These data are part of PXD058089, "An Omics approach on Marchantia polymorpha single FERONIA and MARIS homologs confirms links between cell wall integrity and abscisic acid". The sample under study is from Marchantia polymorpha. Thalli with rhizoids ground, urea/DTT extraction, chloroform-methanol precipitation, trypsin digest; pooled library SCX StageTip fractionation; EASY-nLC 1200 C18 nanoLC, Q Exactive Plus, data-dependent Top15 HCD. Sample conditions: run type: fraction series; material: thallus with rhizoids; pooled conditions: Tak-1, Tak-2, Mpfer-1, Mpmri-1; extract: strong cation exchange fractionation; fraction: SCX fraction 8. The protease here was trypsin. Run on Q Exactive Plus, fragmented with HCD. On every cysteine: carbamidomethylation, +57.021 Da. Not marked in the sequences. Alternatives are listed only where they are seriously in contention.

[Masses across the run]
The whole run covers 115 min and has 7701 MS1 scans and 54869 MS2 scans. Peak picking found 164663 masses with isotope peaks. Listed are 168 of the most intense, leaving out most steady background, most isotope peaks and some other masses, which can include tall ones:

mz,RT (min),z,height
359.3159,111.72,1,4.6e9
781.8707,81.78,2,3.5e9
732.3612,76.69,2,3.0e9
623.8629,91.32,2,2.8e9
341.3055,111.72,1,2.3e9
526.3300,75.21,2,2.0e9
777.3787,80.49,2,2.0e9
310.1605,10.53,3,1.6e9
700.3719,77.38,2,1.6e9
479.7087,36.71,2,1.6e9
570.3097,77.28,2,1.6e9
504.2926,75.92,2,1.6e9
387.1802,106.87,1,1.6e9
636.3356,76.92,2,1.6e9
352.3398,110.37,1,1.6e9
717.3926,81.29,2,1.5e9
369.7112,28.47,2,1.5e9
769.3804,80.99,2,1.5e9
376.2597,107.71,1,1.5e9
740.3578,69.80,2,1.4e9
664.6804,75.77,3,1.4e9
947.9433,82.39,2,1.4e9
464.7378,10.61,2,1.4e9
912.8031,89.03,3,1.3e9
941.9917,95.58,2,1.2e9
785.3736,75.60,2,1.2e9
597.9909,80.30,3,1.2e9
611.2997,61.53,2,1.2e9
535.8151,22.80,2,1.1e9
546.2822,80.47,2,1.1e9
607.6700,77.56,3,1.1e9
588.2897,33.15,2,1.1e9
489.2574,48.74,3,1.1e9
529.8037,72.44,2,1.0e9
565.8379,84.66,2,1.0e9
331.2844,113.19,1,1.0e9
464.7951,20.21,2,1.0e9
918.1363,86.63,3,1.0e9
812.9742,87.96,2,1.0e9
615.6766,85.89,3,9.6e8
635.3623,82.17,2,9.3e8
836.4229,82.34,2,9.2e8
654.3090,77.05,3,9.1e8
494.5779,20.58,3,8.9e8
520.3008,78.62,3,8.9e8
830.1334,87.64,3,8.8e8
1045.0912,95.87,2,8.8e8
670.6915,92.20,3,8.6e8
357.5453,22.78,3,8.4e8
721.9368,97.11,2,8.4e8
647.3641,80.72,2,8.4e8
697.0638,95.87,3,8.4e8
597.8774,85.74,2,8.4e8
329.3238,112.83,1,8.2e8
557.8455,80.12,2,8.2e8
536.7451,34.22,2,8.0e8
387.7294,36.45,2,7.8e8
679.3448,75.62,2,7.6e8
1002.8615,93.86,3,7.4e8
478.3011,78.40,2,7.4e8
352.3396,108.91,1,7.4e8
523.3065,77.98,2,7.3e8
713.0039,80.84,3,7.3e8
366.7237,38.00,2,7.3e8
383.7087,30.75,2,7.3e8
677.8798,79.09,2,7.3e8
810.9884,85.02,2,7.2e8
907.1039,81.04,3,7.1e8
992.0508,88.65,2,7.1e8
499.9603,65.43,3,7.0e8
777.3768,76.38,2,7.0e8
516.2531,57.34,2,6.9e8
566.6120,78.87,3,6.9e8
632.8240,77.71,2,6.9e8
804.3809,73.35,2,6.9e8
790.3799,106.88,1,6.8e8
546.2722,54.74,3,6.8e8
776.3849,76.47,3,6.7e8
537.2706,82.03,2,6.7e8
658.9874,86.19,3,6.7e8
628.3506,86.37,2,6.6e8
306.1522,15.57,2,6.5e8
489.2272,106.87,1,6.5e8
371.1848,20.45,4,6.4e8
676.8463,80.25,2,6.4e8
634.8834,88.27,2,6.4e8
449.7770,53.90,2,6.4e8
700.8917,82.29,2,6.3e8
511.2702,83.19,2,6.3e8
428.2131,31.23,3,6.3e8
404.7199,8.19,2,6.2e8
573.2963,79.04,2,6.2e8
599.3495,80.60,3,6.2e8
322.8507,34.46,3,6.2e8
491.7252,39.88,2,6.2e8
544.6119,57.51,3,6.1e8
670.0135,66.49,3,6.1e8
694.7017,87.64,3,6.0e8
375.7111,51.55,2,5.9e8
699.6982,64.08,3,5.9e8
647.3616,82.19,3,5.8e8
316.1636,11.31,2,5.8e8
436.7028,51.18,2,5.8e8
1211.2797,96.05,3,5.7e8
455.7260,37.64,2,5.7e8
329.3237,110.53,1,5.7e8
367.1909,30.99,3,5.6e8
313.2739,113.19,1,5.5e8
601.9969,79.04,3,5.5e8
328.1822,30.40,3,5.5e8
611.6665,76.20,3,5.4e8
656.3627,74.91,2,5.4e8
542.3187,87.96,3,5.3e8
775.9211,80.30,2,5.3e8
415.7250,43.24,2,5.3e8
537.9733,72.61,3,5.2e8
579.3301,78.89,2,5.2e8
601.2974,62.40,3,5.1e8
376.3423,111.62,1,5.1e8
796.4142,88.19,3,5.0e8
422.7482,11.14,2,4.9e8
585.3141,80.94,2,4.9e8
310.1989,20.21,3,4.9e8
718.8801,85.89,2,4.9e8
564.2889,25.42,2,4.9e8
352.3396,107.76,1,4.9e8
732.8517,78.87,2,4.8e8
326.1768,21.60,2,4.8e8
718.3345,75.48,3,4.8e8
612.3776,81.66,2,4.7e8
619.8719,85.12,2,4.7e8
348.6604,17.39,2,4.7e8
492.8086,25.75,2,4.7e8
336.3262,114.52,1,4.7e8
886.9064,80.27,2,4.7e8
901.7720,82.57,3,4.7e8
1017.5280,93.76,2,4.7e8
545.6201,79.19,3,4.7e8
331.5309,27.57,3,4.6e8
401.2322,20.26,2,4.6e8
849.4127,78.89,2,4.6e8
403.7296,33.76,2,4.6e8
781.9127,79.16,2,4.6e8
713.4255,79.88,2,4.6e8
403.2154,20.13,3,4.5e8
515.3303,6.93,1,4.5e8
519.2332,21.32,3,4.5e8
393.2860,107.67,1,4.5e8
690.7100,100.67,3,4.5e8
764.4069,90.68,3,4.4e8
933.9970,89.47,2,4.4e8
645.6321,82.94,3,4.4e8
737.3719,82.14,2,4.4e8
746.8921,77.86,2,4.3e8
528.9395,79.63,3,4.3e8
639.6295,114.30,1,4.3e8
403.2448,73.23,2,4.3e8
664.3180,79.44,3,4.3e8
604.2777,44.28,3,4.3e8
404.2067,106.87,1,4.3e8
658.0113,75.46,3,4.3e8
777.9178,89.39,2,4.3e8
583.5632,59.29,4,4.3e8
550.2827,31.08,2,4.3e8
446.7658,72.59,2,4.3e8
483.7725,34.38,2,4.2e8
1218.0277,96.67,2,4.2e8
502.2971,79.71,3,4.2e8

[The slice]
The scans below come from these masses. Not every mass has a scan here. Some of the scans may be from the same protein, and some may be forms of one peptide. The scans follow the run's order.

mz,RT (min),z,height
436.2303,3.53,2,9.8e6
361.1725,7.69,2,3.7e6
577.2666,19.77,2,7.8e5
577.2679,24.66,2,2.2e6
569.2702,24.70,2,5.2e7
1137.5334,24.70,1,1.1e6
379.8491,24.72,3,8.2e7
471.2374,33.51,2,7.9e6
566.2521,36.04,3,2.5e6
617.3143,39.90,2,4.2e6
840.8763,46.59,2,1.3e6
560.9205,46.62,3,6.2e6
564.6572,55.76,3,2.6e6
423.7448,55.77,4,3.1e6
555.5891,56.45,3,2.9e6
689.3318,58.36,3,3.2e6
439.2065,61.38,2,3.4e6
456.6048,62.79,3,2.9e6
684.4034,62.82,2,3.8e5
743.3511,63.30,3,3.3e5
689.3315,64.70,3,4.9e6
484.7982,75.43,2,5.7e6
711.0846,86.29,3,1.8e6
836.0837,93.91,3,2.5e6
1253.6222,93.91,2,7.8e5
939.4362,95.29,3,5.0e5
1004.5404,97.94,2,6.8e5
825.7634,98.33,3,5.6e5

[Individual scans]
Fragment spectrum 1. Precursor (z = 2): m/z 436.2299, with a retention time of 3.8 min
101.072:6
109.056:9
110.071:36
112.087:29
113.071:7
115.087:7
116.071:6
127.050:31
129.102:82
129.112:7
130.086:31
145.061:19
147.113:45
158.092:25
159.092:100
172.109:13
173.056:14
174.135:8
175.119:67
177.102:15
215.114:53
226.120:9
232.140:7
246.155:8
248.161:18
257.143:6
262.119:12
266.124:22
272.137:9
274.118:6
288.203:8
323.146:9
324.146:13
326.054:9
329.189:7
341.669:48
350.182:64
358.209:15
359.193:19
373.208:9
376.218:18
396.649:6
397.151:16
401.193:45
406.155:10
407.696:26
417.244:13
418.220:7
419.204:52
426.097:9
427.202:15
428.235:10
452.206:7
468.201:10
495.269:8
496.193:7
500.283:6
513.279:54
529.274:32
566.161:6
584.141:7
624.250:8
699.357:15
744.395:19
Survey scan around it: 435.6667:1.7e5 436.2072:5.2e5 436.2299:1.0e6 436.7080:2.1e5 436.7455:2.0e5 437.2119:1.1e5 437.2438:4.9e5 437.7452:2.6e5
Best hit: no reliable match
Seems to contain ions of: GDWHQTK, 2+, precursor 436.21. Ions: 147.113 is y1 | 173.056 is b2 | 248.161 is y2 | 376.218 is y3 | 496.193 is b4 | 513.279 is y4 | 624.250 is b5 | 699.357 is y5

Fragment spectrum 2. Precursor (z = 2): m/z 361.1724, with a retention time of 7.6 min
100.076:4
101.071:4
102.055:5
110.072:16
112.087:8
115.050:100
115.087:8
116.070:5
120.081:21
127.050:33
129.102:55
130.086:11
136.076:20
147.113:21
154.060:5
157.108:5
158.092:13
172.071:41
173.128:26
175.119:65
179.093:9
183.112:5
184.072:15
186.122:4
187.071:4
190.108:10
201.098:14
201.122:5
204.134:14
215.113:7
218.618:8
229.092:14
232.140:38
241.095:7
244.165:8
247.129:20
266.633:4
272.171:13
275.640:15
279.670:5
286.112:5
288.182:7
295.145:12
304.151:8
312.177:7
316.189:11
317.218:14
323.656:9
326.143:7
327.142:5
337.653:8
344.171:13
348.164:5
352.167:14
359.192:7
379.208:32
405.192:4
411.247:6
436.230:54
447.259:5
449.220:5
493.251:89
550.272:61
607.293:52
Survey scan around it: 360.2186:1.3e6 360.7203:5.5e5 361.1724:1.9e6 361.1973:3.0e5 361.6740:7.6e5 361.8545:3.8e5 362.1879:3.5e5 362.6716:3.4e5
Best hit: no confident match

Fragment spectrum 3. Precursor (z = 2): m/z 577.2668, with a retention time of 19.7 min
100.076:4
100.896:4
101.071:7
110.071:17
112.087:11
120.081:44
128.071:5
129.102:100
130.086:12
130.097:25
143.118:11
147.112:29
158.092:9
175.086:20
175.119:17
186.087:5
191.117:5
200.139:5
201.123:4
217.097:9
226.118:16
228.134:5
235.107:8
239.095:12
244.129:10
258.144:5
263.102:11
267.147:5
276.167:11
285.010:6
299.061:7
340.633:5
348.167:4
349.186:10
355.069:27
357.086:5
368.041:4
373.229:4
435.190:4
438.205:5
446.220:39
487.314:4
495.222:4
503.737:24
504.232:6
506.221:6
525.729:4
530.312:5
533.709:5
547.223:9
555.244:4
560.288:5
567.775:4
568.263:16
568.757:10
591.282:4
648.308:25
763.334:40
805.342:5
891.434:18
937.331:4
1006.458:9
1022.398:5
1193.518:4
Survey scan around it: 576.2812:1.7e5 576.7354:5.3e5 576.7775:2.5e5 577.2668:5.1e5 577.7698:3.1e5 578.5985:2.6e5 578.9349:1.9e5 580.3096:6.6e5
Best hit: FDKDGNQW[Oxidation]K (strong, 90%)
Annotation: 147.112 is y1 | 349.186 is y2 | 591.282 is y4 | 648.308 is y5 | 763.334 is y6 | 891.434 is y7 | 446.220 is y7 2+ | 1006.458 is y8 | 503.737 is y8 2+ | 263.102 is b2 | 506.221 is b4 | 805.342 is b7 | 129.102 is y1-H2O | 130.086 is y1-NH3 | 495.222 is y8-NH3 2+ | 235.107 is a2 | 568.263 is prec-H2O 2+ | 568.757 is prec-NH3 2+ | 244.129 is int. DK | 101.071 is immonium Q | 120.081 is immonium F

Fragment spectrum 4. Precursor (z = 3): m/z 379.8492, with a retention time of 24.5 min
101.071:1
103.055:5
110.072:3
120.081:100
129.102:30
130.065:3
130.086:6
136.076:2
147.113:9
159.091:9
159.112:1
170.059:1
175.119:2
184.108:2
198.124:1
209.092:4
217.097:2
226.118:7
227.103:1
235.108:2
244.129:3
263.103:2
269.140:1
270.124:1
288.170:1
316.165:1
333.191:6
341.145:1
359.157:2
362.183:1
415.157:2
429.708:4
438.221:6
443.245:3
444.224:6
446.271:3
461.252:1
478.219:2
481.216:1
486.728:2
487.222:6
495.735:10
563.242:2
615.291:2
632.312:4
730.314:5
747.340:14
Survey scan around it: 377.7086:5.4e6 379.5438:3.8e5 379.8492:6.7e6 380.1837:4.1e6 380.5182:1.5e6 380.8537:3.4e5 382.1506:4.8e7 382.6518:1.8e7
Relative to scan 3, this peptide measures about 15.99 Da lighter. Shared peaks include that scan's b2 and y1. Shifted by that mass, divided by the ion's charge: that scan's y2 to 333.191, y5 to 632.312, y6 to 747.340, y7 2+ to 438.221, y8 2+ to 495.735.
Best hit: FDKDGNQWK (very strong, 99%)
Annotation: 147.113 is y1 | 333.191 is y2 | 461.252 is y3 | 632.312 is y5 | 747.340 is y6 | 438.221 is y7 2+ | 495.735 is y8 2+ | 263.103 is b2 | 563.242 is b5 | 129.102 is y1-H2O | 130.086 is y1-NH3 | 316.165 is y2-NH3 | 444.224 is y3-NH3 | 615.291 is y5-NH3 | 730.314 is y6-NH3 | 429.708 is y7-NH3 2+ | 486.728 is y8-H2O 2+ | 487.222 is y8-NH3 2+ | 235.108 is a2 | 244.129 is int. DK | 359.157 is int. DKD | 415.157 is int. DGNQ | 101.071 is immonium Q | 120.081 is immonium F | 159.091 is immonium W

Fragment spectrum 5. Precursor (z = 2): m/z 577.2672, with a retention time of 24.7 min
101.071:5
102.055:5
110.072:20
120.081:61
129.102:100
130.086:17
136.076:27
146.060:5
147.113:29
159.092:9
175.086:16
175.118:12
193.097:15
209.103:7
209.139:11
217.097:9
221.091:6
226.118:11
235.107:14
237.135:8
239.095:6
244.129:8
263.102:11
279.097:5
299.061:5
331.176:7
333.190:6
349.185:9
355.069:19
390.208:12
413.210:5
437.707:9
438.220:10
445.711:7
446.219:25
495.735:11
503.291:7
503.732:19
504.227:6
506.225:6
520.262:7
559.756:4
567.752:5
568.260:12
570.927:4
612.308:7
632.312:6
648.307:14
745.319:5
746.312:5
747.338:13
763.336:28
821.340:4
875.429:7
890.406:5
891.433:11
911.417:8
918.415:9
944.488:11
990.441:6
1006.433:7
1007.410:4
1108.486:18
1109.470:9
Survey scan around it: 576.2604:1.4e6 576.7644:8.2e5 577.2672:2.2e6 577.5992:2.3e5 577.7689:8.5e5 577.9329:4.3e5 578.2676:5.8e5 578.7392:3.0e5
The same precursor as scan 3, but 5 min later. The peaks in common include that scan's b4, y1, y2, y5, y6, y7, y7 2+ and y8 2+.
Best hit: FDKDGNQW[Oxidation]K (moderate, 70%)
Annotation: 147.113 is y1 | 349.185 is y2 | 648.307 is y5 | 763.336 is y6 | 891.433 is y7 | 446.219 is y7 2+ | 503.732 is y8 2+ | 263.102 is b2 | 506.225 is b4 | 1007.410 is b8 | 129.102 is y1-H2O | 130.086 is y1-NH3 | 331.176 is y2-H2O | 745.319 is y6-H2O | 746.312 is y6-NH3 | 437.707 is y7-NH3 2+ | 235.107 is a2 | 568.260 is prec-H2O 2+ | 101.071 is immonium Q | 120.081 is immonium F | 159.092 is immonium W

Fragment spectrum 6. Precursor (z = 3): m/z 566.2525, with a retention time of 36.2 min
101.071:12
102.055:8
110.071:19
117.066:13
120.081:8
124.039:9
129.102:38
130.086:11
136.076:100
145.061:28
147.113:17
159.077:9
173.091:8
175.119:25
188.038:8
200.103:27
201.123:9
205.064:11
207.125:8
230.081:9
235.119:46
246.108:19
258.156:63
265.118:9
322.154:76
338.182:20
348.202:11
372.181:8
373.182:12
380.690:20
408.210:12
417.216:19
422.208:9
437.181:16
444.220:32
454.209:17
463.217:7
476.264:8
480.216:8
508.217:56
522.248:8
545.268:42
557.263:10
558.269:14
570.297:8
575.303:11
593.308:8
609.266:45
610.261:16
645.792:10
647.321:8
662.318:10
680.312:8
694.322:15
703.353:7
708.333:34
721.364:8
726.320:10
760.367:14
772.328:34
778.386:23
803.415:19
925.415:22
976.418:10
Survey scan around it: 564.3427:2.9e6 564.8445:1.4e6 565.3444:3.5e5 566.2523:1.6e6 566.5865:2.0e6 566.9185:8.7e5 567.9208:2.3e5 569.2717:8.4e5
Best hit: SGTPHLQGM[Oxidation]YTADM[Oxidation]R (very strong, 99%)
Annotation: 175.119 is y1 | 322.154 is y2 | 437.181 is y3 | 508.217 is y4 | 609.266 is y5 | 772.328 is y6 | 726.320 is y12 2+ | 145.061 is b2 | 246.108 is b3 | 480.216 is b5 | 593.308 is b6 | 721.364 is b7 | 778.386 is b8 | 925.415 is b9 | 463.217 is b9 2+ | 258.156 is y2-CH4SO | 373.182 is y3-CH4SO | 444.220 is y4-CH4SO | 545.268 is y5-CH4SO | 708.333 is y6-CH4SO | 694.322 is y12-CH4SO 2+ | 703.353 is b7-H2O | 760.367 is b8-H2O | 380.690 is b8-H2O 2+ | 454.209 is b9-H2O 2+ | 117.066 is a2 | 159.077 is int. GT | 173.091 is int. TA | 205.064 is int. GM[Oxidation] | 207.125 is int. PH-CO | 235.119 is int. PH | 265.118 is int. YT | 348.202 is int. PHL | 476.264 is int. PHLQ | 101.071 is immonium Q | 110.071 is immonium H | 136.076 is immonium Y

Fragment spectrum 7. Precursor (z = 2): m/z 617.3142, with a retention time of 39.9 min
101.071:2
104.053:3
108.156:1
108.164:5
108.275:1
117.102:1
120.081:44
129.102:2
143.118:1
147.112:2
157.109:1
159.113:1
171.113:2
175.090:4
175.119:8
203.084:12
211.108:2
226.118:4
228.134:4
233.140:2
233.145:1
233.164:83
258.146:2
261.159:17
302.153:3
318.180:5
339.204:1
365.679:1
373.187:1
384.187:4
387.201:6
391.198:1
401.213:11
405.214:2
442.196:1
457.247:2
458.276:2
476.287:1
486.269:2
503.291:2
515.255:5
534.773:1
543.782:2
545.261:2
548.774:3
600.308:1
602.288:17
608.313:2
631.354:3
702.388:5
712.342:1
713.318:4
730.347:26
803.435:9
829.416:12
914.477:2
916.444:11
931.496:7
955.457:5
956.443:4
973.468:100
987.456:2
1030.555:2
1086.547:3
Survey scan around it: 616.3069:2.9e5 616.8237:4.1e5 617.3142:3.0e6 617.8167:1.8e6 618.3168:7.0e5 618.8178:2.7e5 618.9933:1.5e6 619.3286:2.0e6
Best hit: FIGSVQSNPER (very strong, 99%)
Annotation: 175.119 is y1 | 401.213 is y3 | 515.255 is y4 | 602.288 is y5 | 730.347 is y6 | 365.679 is y6 2+ | 829.416 is y7 | 916.444 is y8 | 973.468 is y9 | 1086.547 is y10 | 543.782 is y10 2+ | 261.159 is b2 | 318.180 is b3 | 405.214 is b4 | 157.109 is y1-H2O | 384.187 is y3-NH3 | 712.342 is y6-H2O | 713.318 is y6-NH3 | 955.457 is y9-H2O | 956.443 is y9-NH3 | 534.773 is y10-H2O 2+ | 387.201 is b4-H2O | 486.269 is b5-H2O | 233.164 is a2 | 608.313 is prec-H2O 2+ | 143.118 is int. IG-CO | 171.113 is int. IG | 228.134 is int. VQ | 258.146 is int. IGS | 101.071 is immonium Q | 120.081 is immonium F

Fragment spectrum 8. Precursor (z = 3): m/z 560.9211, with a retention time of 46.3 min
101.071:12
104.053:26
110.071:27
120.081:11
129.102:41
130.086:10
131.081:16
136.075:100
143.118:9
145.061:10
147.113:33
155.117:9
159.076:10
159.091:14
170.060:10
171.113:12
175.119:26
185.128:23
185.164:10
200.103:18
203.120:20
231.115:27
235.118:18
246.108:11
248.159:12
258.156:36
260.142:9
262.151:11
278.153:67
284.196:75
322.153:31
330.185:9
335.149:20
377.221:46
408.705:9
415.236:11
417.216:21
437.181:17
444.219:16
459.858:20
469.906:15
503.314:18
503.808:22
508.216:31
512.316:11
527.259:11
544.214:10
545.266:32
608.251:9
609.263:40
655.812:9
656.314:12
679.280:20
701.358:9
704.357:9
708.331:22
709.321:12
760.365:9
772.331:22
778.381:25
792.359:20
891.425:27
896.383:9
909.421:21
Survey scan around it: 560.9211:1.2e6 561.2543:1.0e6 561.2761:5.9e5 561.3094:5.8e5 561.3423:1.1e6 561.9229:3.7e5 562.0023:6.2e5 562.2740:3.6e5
Against scan 6, this peptide measures about 15.99 Da lighter. The peaks in common include that scan's b3, b8, y1, y2, y3, y4, y5 and y6. Moved by the same mass: that scan's b9 to 909.421.
Best hit: SGTPHLQGMYTADM[Oxidation]R (very strong, 99%)
Annotation: 175.119 is y1 | 322.153 is y2 | 437.181 is y3 | 508.216 is y4 | 609.263 is y5 | 772.331 is y6 | 145.061 is b2 | 246.108 is b3 | 778.381 is b8 | 909.421 is b9 | 258.156 is y2-CH4SO | 444.219 is y4-CH4SO | 545.266 is y5-CH4SO | 708.331 is y6-CH4SO | 709.321 is y12-H2O 2+ | 760.365 is b8-H2O | 101.071 is immonium Q | 104.053 is immonium M | 110.071 is immonium H | 136.075 is immonium Y

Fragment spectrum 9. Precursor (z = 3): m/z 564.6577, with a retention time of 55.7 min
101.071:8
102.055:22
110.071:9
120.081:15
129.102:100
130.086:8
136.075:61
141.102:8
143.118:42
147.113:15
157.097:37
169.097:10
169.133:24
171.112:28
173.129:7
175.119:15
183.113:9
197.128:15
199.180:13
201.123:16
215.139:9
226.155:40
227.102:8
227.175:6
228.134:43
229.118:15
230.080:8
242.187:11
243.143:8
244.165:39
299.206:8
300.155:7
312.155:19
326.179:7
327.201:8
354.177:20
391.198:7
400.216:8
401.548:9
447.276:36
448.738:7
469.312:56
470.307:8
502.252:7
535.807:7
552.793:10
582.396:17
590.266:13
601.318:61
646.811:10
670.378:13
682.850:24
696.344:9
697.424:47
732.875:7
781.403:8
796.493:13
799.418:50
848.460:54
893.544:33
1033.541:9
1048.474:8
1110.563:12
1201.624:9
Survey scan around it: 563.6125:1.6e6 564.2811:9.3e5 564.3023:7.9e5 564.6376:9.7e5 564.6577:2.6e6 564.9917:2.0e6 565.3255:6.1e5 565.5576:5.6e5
Best hit: LKVEEAEPVDIPKPK (very strong, 99%)
Annotation: 147.113 is y1 | 244.165 is y2 | 469.312 is y4 | 582.396 is y5 | 697.424 is y6 | 796.493 is y7 | 893.544 is y8 | 447.276 is y8 2+ | 242.187 is b2 | 670.378 is b6 | 799.418 is b7 | 400.216 is b7 2+ | 448.738 is b8 2+ | 1110.563 is b10 | 129.102 is y1-H2O | 130.086 is y1-NH3 | 226.155 is y2-H2O | 781.403 is b7-H2O | 312.155 is int. PVD | 102.055 is immonium E

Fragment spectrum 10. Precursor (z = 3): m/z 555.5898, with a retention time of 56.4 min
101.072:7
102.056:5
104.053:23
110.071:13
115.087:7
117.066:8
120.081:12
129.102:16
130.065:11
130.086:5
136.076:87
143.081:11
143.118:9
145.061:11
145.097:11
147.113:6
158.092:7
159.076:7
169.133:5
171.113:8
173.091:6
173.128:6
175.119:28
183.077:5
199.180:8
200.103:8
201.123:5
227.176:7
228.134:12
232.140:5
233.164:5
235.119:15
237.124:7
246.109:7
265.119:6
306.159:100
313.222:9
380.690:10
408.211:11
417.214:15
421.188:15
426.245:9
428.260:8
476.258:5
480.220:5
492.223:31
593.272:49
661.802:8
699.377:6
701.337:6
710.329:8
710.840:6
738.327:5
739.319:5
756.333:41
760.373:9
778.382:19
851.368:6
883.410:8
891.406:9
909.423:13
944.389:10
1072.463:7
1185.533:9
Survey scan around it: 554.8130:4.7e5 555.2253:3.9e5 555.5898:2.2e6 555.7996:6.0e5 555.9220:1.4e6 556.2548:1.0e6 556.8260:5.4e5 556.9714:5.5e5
Against scan 8, this peptide measures about 15.99 Da lighter. Shared peaks include scan 8's b2, b3, b8, b9 and y1. Moved by the same mass: scan 8's y2 to 306.159, y3 to 421.188, y4 to 492.223, y5 to 593.272, y6 to 756.333.
Best hit: SGTPHLQGMYTADMR (very strong, 99%)
Annotation: 175.119 is y1 | 306.159 is y2 | 421.188 is y3 | 492.223 is y4 | 593.272 is y5 | 756.333 is y6 | 944.389 is y8 | 1072.463 is y9 | 1185.533 is y10 | 661.802 is y11 2+ | 710.329 is y12 2+ | 145.061 is b2 | 246.109 is b3 | 480.220 is b5 | 778.382 is b8 | 909.423 is b9 | 158.092 is y1-NH3 | 738.327 is y6-H2O | 760.373 is b8-H2O | 380.690 is b8-H2O 2+ | 891.406 is b9-H2O | 117.066 is a2 | 145.097 is int. TA-CO | 159.076 is int. GT | 173.091 is int. TA | 235.119 is int. PH | 237.124 is int. YT-CO | 265.119 is int. YT | 476.258 is int. PHLQ | 101.072 is immonium Q | 104.053 is immonium M | 110.071 is immonium H | 136.076 is immonium Y

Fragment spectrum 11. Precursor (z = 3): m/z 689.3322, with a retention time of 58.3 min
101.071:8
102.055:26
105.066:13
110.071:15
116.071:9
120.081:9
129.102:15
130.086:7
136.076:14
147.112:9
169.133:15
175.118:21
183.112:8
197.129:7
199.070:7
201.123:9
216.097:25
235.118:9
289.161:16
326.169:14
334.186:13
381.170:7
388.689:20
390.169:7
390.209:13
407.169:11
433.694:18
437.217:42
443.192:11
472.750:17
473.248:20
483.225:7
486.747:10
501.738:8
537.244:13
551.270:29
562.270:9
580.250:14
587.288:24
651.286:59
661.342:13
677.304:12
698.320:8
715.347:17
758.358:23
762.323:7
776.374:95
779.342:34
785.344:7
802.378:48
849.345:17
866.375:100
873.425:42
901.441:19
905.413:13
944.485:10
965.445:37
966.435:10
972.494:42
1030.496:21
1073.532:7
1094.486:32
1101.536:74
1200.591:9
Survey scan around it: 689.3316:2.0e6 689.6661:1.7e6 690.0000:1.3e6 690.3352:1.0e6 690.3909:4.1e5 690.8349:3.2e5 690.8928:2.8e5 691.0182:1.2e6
Best hit: VPHPMVDPVEVSQNM[Oxidation]TNR (very strong, 99%)
Annotation: 175.118 is y1 | 289.161 is y2 | 390.209 is y3 | 537.244 is y4 | 651.286 is y5 | 779.342 is y6 | 866.375 is y7 | 433.694 is y7 2+ | 965.445 is y8 | 483.225 is y8 2+ | 1094.486 is y9 | 197.129 is b2 | 334.186 is b3 | 661.342 is b6 | 776.374 is b7 | 388.689 is b7 2+ | 873.425 is b8 | 437.217 is b8 2+ | 972.494 is b9 | 486.747 is b9 2+ | 1101.536 is b10 | 551.270 is b10 2+ | 1200.591 is b11 | 473.248 is y4-CH4SO | 587.288 is y5-CH4SO | 715.347 is y6-CH4SO | 762.323 is y6-NH3 | 381.170 is y6-H2O 2+ | 802.378 is y7-CH4SO | 849.345 is y7-NH3 | 901.441 is y8-CH4SO | 758.358 is b7-H2O | 169.133 is a2 | 216.097 is int. SQ | 235.118 is int. PH | 326.169 is int. PVE | 443.192 is int. PMVD | 677.304 is int. PHPMVD | 101.071 is immonium Q | 102.055 is immonium E | 110.071 is immonium H

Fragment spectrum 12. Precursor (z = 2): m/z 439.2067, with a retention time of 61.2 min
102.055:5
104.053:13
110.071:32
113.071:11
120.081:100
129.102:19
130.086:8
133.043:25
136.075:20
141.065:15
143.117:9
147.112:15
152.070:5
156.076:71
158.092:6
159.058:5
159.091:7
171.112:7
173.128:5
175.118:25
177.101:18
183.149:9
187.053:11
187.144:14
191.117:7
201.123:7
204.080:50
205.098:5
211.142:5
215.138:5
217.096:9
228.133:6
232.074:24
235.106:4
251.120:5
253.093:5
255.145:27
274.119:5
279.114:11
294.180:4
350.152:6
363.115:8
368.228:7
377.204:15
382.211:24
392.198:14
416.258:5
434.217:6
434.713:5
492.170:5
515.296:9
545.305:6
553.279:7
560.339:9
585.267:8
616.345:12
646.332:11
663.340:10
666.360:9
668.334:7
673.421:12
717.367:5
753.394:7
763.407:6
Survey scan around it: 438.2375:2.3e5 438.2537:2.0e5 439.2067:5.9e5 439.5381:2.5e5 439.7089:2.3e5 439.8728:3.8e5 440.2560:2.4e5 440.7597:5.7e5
Best hit: CAQLEEK (very weak, 30%)
Annotation: 147.112 is y1 | 646.332 is y5 | 717.367 is y6 | 232.074 is b2 | 129.102 is y1-H2O | 130.086 is y1-NH3 | 133.043 is a1 | 204.080 is a2 | 102.055 is immonium E

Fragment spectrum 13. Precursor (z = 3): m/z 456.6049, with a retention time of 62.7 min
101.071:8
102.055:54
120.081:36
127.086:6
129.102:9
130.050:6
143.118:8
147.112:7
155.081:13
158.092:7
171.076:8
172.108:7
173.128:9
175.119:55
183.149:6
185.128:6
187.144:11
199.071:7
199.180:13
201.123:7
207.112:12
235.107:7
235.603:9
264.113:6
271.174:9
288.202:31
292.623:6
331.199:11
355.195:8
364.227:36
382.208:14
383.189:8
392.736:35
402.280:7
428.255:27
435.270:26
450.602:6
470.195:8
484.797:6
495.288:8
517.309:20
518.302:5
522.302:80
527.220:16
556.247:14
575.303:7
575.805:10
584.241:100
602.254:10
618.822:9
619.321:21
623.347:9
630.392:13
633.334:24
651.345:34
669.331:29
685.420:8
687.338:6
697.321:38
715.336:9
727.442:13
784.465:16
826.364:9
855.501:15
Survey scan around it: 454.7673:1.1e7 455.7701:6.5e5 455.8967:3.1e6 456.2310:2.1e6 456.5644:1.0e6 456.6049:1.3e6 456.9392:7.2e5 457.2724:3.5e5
Best hit: QASLIAGPLDVKR (very strong, 99%)
Annotation: 175.119 is y1 | 402.280 is y3 | 517.309 is y4 | 630.392 is y5 | 727.442 is y6 | 364.227 is y6 2+ | 784.465 is y7 | 392.736 is y7 2+ | 855.501 is y8 | 428.255 is y8 2+ | 484.797 is y9 2+ | 158.092 is y1-NH3 | 382.208 is b4-H2O | 383.189 is b4-NH3 | 495.288 is b5-H2O | 623.347 is b7-H2O | 101.071 is a1 | 172.108 is a2 | 450.602 is prec-H2O 3+
Likely interfering peptide: ESDRGGLESFIR, 3+, precursor 455.90. Ions: 288.202 is y2 | 435.270 is y3 | 522.302 is y4 | 602.254 is b6 | 651.345 is y5 | 715.336 is b7

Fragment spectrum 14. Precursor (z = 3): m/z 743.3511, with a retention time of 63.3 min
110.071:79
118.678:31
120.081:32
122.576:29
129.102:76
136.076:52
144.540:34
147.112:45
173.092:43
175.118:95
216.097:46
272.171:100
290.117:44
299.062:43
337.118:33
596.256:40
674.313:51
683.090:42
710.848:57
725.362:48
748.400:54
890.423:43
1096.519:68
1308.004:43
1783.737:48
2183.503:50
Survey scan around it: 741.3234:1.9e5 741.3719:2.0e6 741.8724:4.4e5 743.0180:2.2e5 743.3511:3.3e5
Best hit: no confident match

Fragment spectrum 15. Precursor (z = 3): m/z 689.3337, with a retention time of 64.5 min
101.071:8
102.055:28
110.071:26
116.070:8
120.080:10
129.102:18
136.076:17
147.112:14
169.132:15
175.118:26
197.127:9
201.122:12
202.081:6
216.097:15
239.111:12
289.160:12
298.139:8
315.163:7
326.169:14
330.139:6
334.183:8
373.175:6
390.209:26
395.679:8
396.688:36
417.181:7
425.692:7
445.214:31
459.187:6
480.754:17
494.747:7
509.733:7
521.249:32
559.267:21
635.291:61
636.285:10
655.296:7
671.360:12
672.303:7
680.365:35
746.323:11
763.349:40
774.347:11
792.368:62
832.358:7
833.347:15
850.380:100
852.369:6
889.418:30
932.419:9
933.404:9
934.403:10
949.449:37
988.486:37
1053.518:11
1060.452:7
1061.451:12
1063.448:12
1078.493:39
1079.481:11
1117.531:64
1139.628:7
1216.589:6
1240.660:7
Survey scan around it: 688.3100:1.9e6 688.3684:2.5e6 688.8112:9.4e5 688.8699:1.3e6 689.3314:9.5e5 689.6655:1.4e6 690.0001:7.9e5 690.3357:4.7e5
The same precursor as scan 11, but 6 min later. A modification may sit on another residue here, which would move the fragments between the two sites. Recurring here: that scan's b2, b3, y1, y2 and y3.
Best hit: VPHPM[Oxidation]VDPVEVSQNMTNR (very strong, 99%)
Annotation: 175.118 is y1 | 289.160 is y2 | 390.209 is y3 | 521.249 is y4 | 635.291 is y5 | 763.349 is y6 | 850.380 is y7 | 425.692 is y7 2+ | 949.449 is y8 | 1078.493 is y9 | 197.127 is b2 | 334.183 is b3 | 792.368 is b7 | 396.688 is b7 2+ | 889.418 is b8 | 445.214 is b8 2+ | 988.486 is b9 | 494.747 is b9 2+ | 1117.531 is b10 | 559.267 is b10 2+ | 1216.589 is b11 | 746.323 is y6-NH3 | 373.175 is y6-H2O 2+ | 833.347 is y7-NH3 | 417.181 is y7-NH3 2+ | 932.419 is y8-NH3 | 1061.451 is y9-NH3 | 169.132 is a2 | 216.097 is int. SQ | 315.163 is int. VSQ | 326.169 is int. PVE | 330.139 is int. SQN | 459.187 is int. PM[Oxidation]VD | 101.071 is immonium Q | 102.055 is immonium E | 110.071 is immonium H

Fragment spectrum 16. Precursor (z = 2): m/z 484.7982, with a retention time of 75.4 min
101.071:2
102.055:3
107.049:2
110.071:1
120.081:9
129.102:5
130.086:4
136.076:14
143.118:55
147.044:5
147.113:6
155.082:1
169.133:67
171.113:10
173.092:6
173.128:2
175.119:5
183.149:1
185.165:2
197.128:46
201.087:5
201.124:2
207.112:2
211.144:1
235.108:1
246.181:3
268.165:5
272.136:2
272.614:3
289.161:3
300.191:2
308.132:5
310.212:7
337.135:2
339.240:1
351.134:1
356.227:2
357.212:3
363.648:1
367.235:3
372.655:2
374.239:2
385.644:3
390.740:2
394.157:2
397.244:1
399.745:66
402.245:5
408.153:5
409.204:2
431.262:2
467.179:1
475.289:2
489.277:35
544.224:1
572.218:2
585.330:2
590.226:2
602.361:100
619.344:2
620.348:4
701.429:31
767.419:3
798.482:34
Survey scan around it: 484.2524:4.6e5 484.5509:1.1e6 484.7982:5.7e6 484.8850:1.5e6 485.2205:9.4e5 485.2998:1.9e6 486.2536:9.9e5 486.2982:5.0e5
Best hit: GLPVLSLNR (very strong, 99%)
Annotation: 175.119 is y1 | 289.161 is y2 | 402.245 is y3 | 489.277 is y4 | 602.361 is y5 | 701.429 is y6 | 798.482 is y7 | 399.745 is y7 2+ | 171.113 is b2 | 268.165 is b3 | 367.235 is b4 | 272.136 is y2-NH3 | 585.330 is y5-NH3 | 390.740 is y7-H2O 2+ | 143.118 is a2 | 339.240 is a4 | 169.133 is int. PV-CO | 173.128 is int. LS-CO | 183.149 is int. LP-CO | 197.128 is int. PV | 201.124 is int. LS | 211.144 is int. LP | 300.191 is int. VLS | 310.212 is int. LPV | 397.244 is int. PVLS

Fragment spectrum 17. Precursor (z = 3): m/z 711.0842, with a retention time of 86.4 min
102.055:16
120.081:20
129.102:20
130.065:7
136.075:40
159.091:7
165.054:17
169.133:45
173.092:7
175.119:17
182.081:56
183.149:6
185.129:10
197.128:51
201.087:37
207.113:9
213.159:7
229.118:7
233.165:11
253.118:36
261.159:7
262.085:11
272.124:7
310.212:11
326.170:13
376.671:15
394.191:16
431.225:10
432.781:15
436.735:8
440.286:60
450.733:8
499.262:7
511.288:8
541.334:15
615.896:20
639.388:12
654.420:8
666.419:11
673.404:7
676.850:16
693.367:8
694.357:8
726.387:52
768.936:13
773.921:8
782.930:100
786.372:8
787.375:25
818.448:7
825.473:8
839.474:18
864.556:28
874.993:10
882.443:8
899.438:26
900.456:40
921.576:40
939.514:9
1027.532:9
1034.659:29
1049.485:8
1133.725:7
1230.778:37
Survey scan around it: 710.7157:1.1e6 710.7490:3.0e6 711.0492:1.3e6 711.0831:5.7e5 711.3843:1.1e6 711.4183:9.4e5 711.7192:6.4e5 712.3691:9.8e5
Best hit: NM[Oxidation]KPATQIPVIGPLLTPPVK isolated at M+1 (very strong, 98%)
Annotation: 440.286 is y4 | 541.334 is y5 | 654.420 is y6 | 864.556 is y8 | 432.781 is y8 2+ | 921.576 is y9 | 1034.659 is y10 | 1133.725 is y11 | 1230.778 is y12 | 615.896 is y12 2+ | 262.085 is b2 | 787.375 is b7 | 394.191 is b7 2+ | 900.456 is b8 | 450.733 is b8 2+ | 499.262 is b9 2+ | 129.102 is y1-H2O | 882.443 is b8-H2O | 310.212 is int. IPV | 511.288 is int. PATQI

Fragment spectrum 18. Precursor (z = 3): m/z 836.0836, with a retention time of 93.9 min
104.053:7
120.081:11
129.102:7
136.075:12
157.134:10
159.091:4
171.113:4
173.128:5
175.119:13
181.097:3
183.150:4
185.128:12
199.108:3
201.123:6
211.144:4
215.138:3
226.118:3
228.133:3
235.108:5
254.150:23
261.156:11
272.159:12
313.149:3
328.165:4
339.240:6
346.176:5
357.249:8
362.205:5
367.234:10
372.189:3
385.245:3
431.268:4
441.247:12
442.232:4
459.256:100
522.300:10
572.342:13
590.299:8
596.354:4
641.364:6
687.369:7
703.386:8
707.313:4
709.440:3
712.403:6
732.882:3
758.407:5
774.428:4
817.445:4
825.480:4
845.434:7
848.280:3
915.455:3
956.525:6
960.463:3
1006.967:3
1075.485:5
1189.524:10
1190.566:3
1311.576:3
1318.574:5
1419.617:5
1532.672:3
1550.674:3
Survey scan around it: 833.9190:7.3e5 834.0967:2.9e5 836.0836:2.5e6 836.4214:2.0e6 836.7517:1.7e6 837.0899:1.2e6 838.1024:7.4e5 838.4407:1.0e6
Best hit: IASIPTFLMLTENDDSADIPTNK (very strong, 99%)
Annotation: 261.156 is y2 | 362.205 is y3 | 459.256 is y4 | 572.342 is y5 | 687.369 is y6 | 758.407 is y7 | 845.434 is y8 | 960.463 is y9 | 1075.485 is y10 | 1189.524 is y11 | 1318.574 is y12 | 1419.617 is y13 | 185.128 is b2 | 272.159 is b3 | 385.245 is b4 | 129.102 is y1-H2O | 441.247 is y4-H2O | 442.232 is y4-NH3 | 254.150 is b3-H2O | 367.234 is b4-H2O | 712.403 is b7-H2O | 825.480 is b8-H2O | 956.525 is b9-H2O | 157.134 is a2 | 357.249 is a4 | 171.113 is int. PT-CO | 173.128 is int. SI-CO | 181.097 is int. PT-H2O | 183.150 is int. IP-CO | 199.108 is int. PT | 201.123 is int. SI | 211.144 is int. IP | 215.138 is int. LT | 313.149 is int. PTN | 328.165 is int. PTF-H2O | 346.176 is int. PTF | 590.299 is int. PTFLM | 703.386 is int. PTFLML | 104.053 is immonium M | 120.081 is immonium F

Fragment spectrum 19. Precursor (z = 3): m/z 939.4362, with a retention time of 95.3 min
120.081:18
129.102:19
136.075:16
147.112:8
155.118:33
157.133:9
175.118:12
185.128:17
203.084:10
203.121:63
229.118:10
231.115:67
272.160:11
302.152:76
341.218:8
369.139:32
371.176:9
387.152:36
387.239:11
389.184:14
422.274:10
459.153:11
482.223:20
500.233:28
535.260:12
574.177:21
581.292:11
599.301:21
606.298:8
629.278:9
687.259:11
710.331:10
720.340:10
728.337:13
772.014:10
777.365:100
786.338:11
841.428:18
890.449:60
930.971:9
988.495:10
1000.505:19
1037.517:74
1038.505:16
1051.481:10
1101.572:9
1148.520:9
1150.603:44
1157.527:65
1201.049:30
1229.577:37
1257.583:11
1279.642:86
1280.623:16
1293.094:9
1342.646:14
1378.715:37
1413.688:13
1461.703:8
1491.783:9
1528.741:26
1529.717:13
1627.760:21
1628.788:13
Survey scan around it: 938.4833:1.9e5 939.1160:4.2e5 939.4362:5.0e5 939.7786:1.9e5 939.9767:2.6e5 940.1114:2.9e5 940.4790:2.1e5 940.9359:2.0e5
Best hit: VMALSPDMDDIVDAINDGDYTAAFKK isolated at M+1 (strong, 90%)
Annotation: 147.112 is y1 | 422.274 is y3 | 1000.505 is y9 | 1229.577 is y11 | 1342.646 is y12 | 1413.688 is y13 | 1051.481 is y19 2+ | 1157.527 is y21 2+ | 1201.049 is y22 2+ | 1257.583 is y23 2+ | 1293.094 is y24 2+ | 231.115 is b2 | 302.152 is b3 | 129.102 is y1-H2O | 1148.520 is y21-H2O 2+ | 203.121 is a2 | 272.160 is int. ALS | 459.153 is int. PDMD | 574.177 is int. PDMDD | 687.259 is int. PDMDDI | 120.081 is immonium F | 136.075 is immonium Y

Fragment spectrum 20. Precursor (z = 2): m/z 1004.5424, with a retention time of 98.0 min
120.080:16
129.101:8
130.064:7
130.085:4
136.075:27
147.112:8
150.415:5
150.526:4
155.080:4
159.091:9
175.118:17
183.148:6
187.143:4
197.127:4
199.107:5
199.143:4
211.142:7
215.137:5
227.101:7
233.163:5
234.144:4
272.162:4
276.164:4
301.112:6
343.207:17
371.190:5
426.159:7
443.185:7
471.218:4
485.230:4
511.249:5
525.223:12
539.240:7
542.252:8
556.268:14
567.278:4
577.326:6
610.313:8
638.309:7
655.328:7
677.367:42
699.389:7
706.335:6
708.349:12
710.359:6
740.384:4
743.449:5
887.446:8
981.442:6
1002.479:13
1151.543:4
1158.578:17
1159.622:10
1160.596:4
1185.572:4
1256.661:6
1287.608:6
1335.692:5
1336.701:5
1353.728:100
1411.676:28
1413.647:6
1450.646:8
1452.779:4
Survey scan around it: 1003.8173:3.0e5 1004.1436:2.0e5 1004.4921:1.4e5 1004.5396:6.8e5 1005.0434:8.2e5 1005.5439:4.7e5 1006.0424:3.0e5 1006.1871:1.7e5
Best hit: AAIDNAVPPGMLDVWGILR (strong, 90%)
Annotation: 175.118 is y1 | 743.449 is y6 | 1159.622 is y10 | 1256.661 is y11 | 1353.728 is y12 | 677.367 is y12 2+ | 1452.779 is y13 | 371.190 is b4 | 485.230 is b5 | 556.268 is b6 | 655.328 is b7 | 1335.692 is y12-H2O | 1336.701 is y12-NH3 | 539.240 is b6-NH3 | 638.309 is b7-NH3 | 301.112 is int. DNA | 159.091 is immonium W

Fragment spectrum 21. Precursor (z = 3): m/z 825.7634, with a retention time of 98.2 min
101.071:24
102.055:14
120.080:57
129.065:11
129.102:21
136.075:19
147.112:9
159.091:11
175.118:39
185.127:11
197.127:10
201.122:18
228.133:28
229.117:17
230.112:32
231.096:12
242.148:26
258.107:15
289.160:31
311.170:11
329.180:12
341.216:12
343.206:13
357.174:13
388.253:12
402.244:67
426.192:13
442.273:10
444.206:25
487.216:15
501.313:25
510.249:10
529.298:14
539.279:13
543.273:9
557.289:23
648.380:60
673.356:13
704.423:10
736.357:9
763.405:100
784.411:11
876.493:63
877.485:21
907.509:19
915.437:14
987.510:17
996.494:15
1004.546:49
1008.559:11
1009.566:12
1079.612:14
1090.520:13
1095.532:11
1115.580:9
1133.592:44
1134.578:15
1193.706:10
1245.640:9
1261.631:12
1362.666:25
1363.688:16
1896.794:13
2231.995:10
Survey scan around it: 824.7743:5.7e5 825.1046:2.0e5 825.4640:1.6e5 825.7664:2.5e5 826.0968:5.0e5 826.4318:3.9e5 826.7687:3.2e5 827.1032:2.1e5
Best hit: GAIDSLGGLTEVTQEQLDFVLNR (very strong, 99%)
Annotation: 175.118 is y1 | 289.160 is y2 | 402.244 is y3 | 501.313 is y4 | 648.380 is y5 | 763.405 is y6 | 876.493 is y7 | 1004.546 is y8 | 1133.592 is y9 | 129.065 is b2 | 242.148 is b3 | 357.174 is b4 | 444.206 is b5 | 557.289 is b6 | 784.411 is b9 | 987.510 is y8-NH3 | 1115.580 is y9-H2O | 426.192 is b5-H2O | 539.279 is b6-H2O | 996.494 is b11-H2O | 101.071 is a2 | 329.180 is a4 | 529.298 is a6 | 185.127 is int. AI | 201.122 is int. SL | 228.133 is int. LN | 229.117 is int. ID | 230.112 is int. TQ | 231.096 is int. TE | 258.107 is int. QE | 341.216 is int. LGGL | 102.055 is immonium E | 120.080 is immonium F

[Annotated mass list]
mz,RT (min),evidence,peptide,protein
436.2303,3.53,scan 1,not assigned,-
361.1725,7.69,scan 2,not assigned,-
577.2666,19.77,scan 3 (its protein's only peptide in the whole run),FDKDGNQW[Oxidation]K,RanBD1 domain-containing protein (A0A176WK04) (rests on one peptide)
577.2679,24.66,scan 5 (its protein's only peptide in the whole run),FDKDGNQW[Oxidation]K (uncertain),"RanBD1 domain-containing protein (A0A176WK04), if the peptide is right (rests on one peptide)"
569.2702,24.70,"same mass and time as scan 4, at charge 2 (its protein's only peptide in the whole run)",FDKDGNQWK,RanBD1 domain-containing protein (A0A176WK04) (rests on one peptide)
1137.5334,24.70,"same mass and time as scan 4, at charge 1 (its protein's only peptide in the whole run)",FDKDGNQWK,RanBD1 domain-containing protein (A0A176WK04) (rests on one peptide)
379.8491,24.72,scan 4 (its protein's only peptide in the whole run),FDKDGNQWK,RanBD1 domain-containing protein (A0A176WK04) (rests on one peptide)
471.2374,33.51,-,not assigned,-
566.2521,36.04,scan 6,SGTPHLQGM[Oxidation]YTADM[Oxidation]R,Serine aminopeptidase S33 domain-containing protein (A0A176W3S4)
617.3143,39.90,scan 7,FIGSVQSNPER,Serine aminopeptidase S33 domain-containing protein (A0A176W3S4)
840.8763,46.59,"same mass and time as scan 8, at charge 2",SGTPHLQGMYTADM[Oxidation]R,Serine aminopeptidase S33 domain-containing protein (A0A176W3S4)
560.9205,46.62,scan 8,SGTPHLQGMYTADM[Oxidation]R,Serine aminopeptidase S33 domain-containing protein (A0A176W3S4)
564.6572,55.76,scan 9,LKVEEAEPVDIPKPK,NAD(P)-binding domain-containing protein (A0A176W677)
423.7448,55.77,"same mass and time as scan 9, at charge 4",LKVEEAEPVDIPKPK,NAD(P)-binding domain-containing protein (A0A176W677)
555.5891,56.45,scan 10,SGTPHLQGMYTADMR,Serine aminopeptidase S33 domain-containing protein (A0A176W3S4)
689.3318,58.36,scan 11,VPHPMVDPVEVSQNM[Oxidation]TNR,Serine aminopeptidase S33 domain-containing protein (A0A176W3S4)
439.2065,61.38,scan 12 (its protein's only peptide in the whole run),CAQLEEK (only a guess),"LisH domain-containing protein (A0A176WID8), if the peptide is right (rests on one peptide)"
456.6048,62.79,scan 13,QASLIAGPLDVKR,Serine aminopeptidase S33 domain-containing protein (A0A176W3S4)
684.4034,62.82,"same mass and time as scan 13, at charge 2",QASLIAGPLDVKR,Serine aminopeptidase S33 domain-containing protein (A0A176W3S4)
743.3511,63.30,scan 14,not assigned,-
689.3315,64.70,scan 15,VPHPM[Oxidation]VDPVEVSQNMTNR,Serine aminopeptidase S33 domain-containing protein (A0A176W3S4)
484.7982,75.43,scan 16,GLPVLSLNR,NAD(P)-binding domain-containing protein (A0A176W677)
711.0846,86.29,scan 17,NM[Oxidation]KPATQIPVIGPLLTPPVK isolated at M+1,NAD(P)-binding domain-containing protein (A0A176W677)
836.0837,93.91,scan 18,IASIPTFLMLTENDDSADIPTNK,Serine aminopeptidase S33 domain-containing protein (A0A176W3S4)
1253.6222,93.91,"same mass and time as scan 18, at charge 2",IASIPTFLMLTENDDSADIPTNK,Serine aminopeptidase S33 domain-containing protein (A0A176W3S4)
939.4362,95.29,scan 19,VMALSPDMDDIVDAINDGDYTAAFKK isolated at M+1,Serine aminopeptidase S33 domain-containing protein (A0A176W3S4)
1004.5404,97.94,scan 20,AAIDNAVPPGMLDVWGILR,NAD(P)-binding domain-containing protein (A0A176W677)
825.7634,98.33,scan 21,GAIDSLGGLTEVTQEQLDFVLNR,Serine aminopeptidase S33 domain-containing protein (A0A176W3S4)

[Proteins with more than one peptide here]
- Scans 6, 7, 8, 10, 11, 13, 15, 18, 19 and 21: 7 peptides of Serine aminopeptidase S33 domain-containing protein (AXG93_3137s1070, A0A176W3S4). These scans cover residues 148-158, 248-296, 365-377, 408-430 and 443-475 of its 513 residues.
- Scans 9, 16, 17 and 20: 4 peptides of NAD(P)-binding domain-containing protein (AXG93_136s1060, A0A176W677). These scans cover residues 45-59, 85-93, 237-256 and 267-285 of its 295 residues.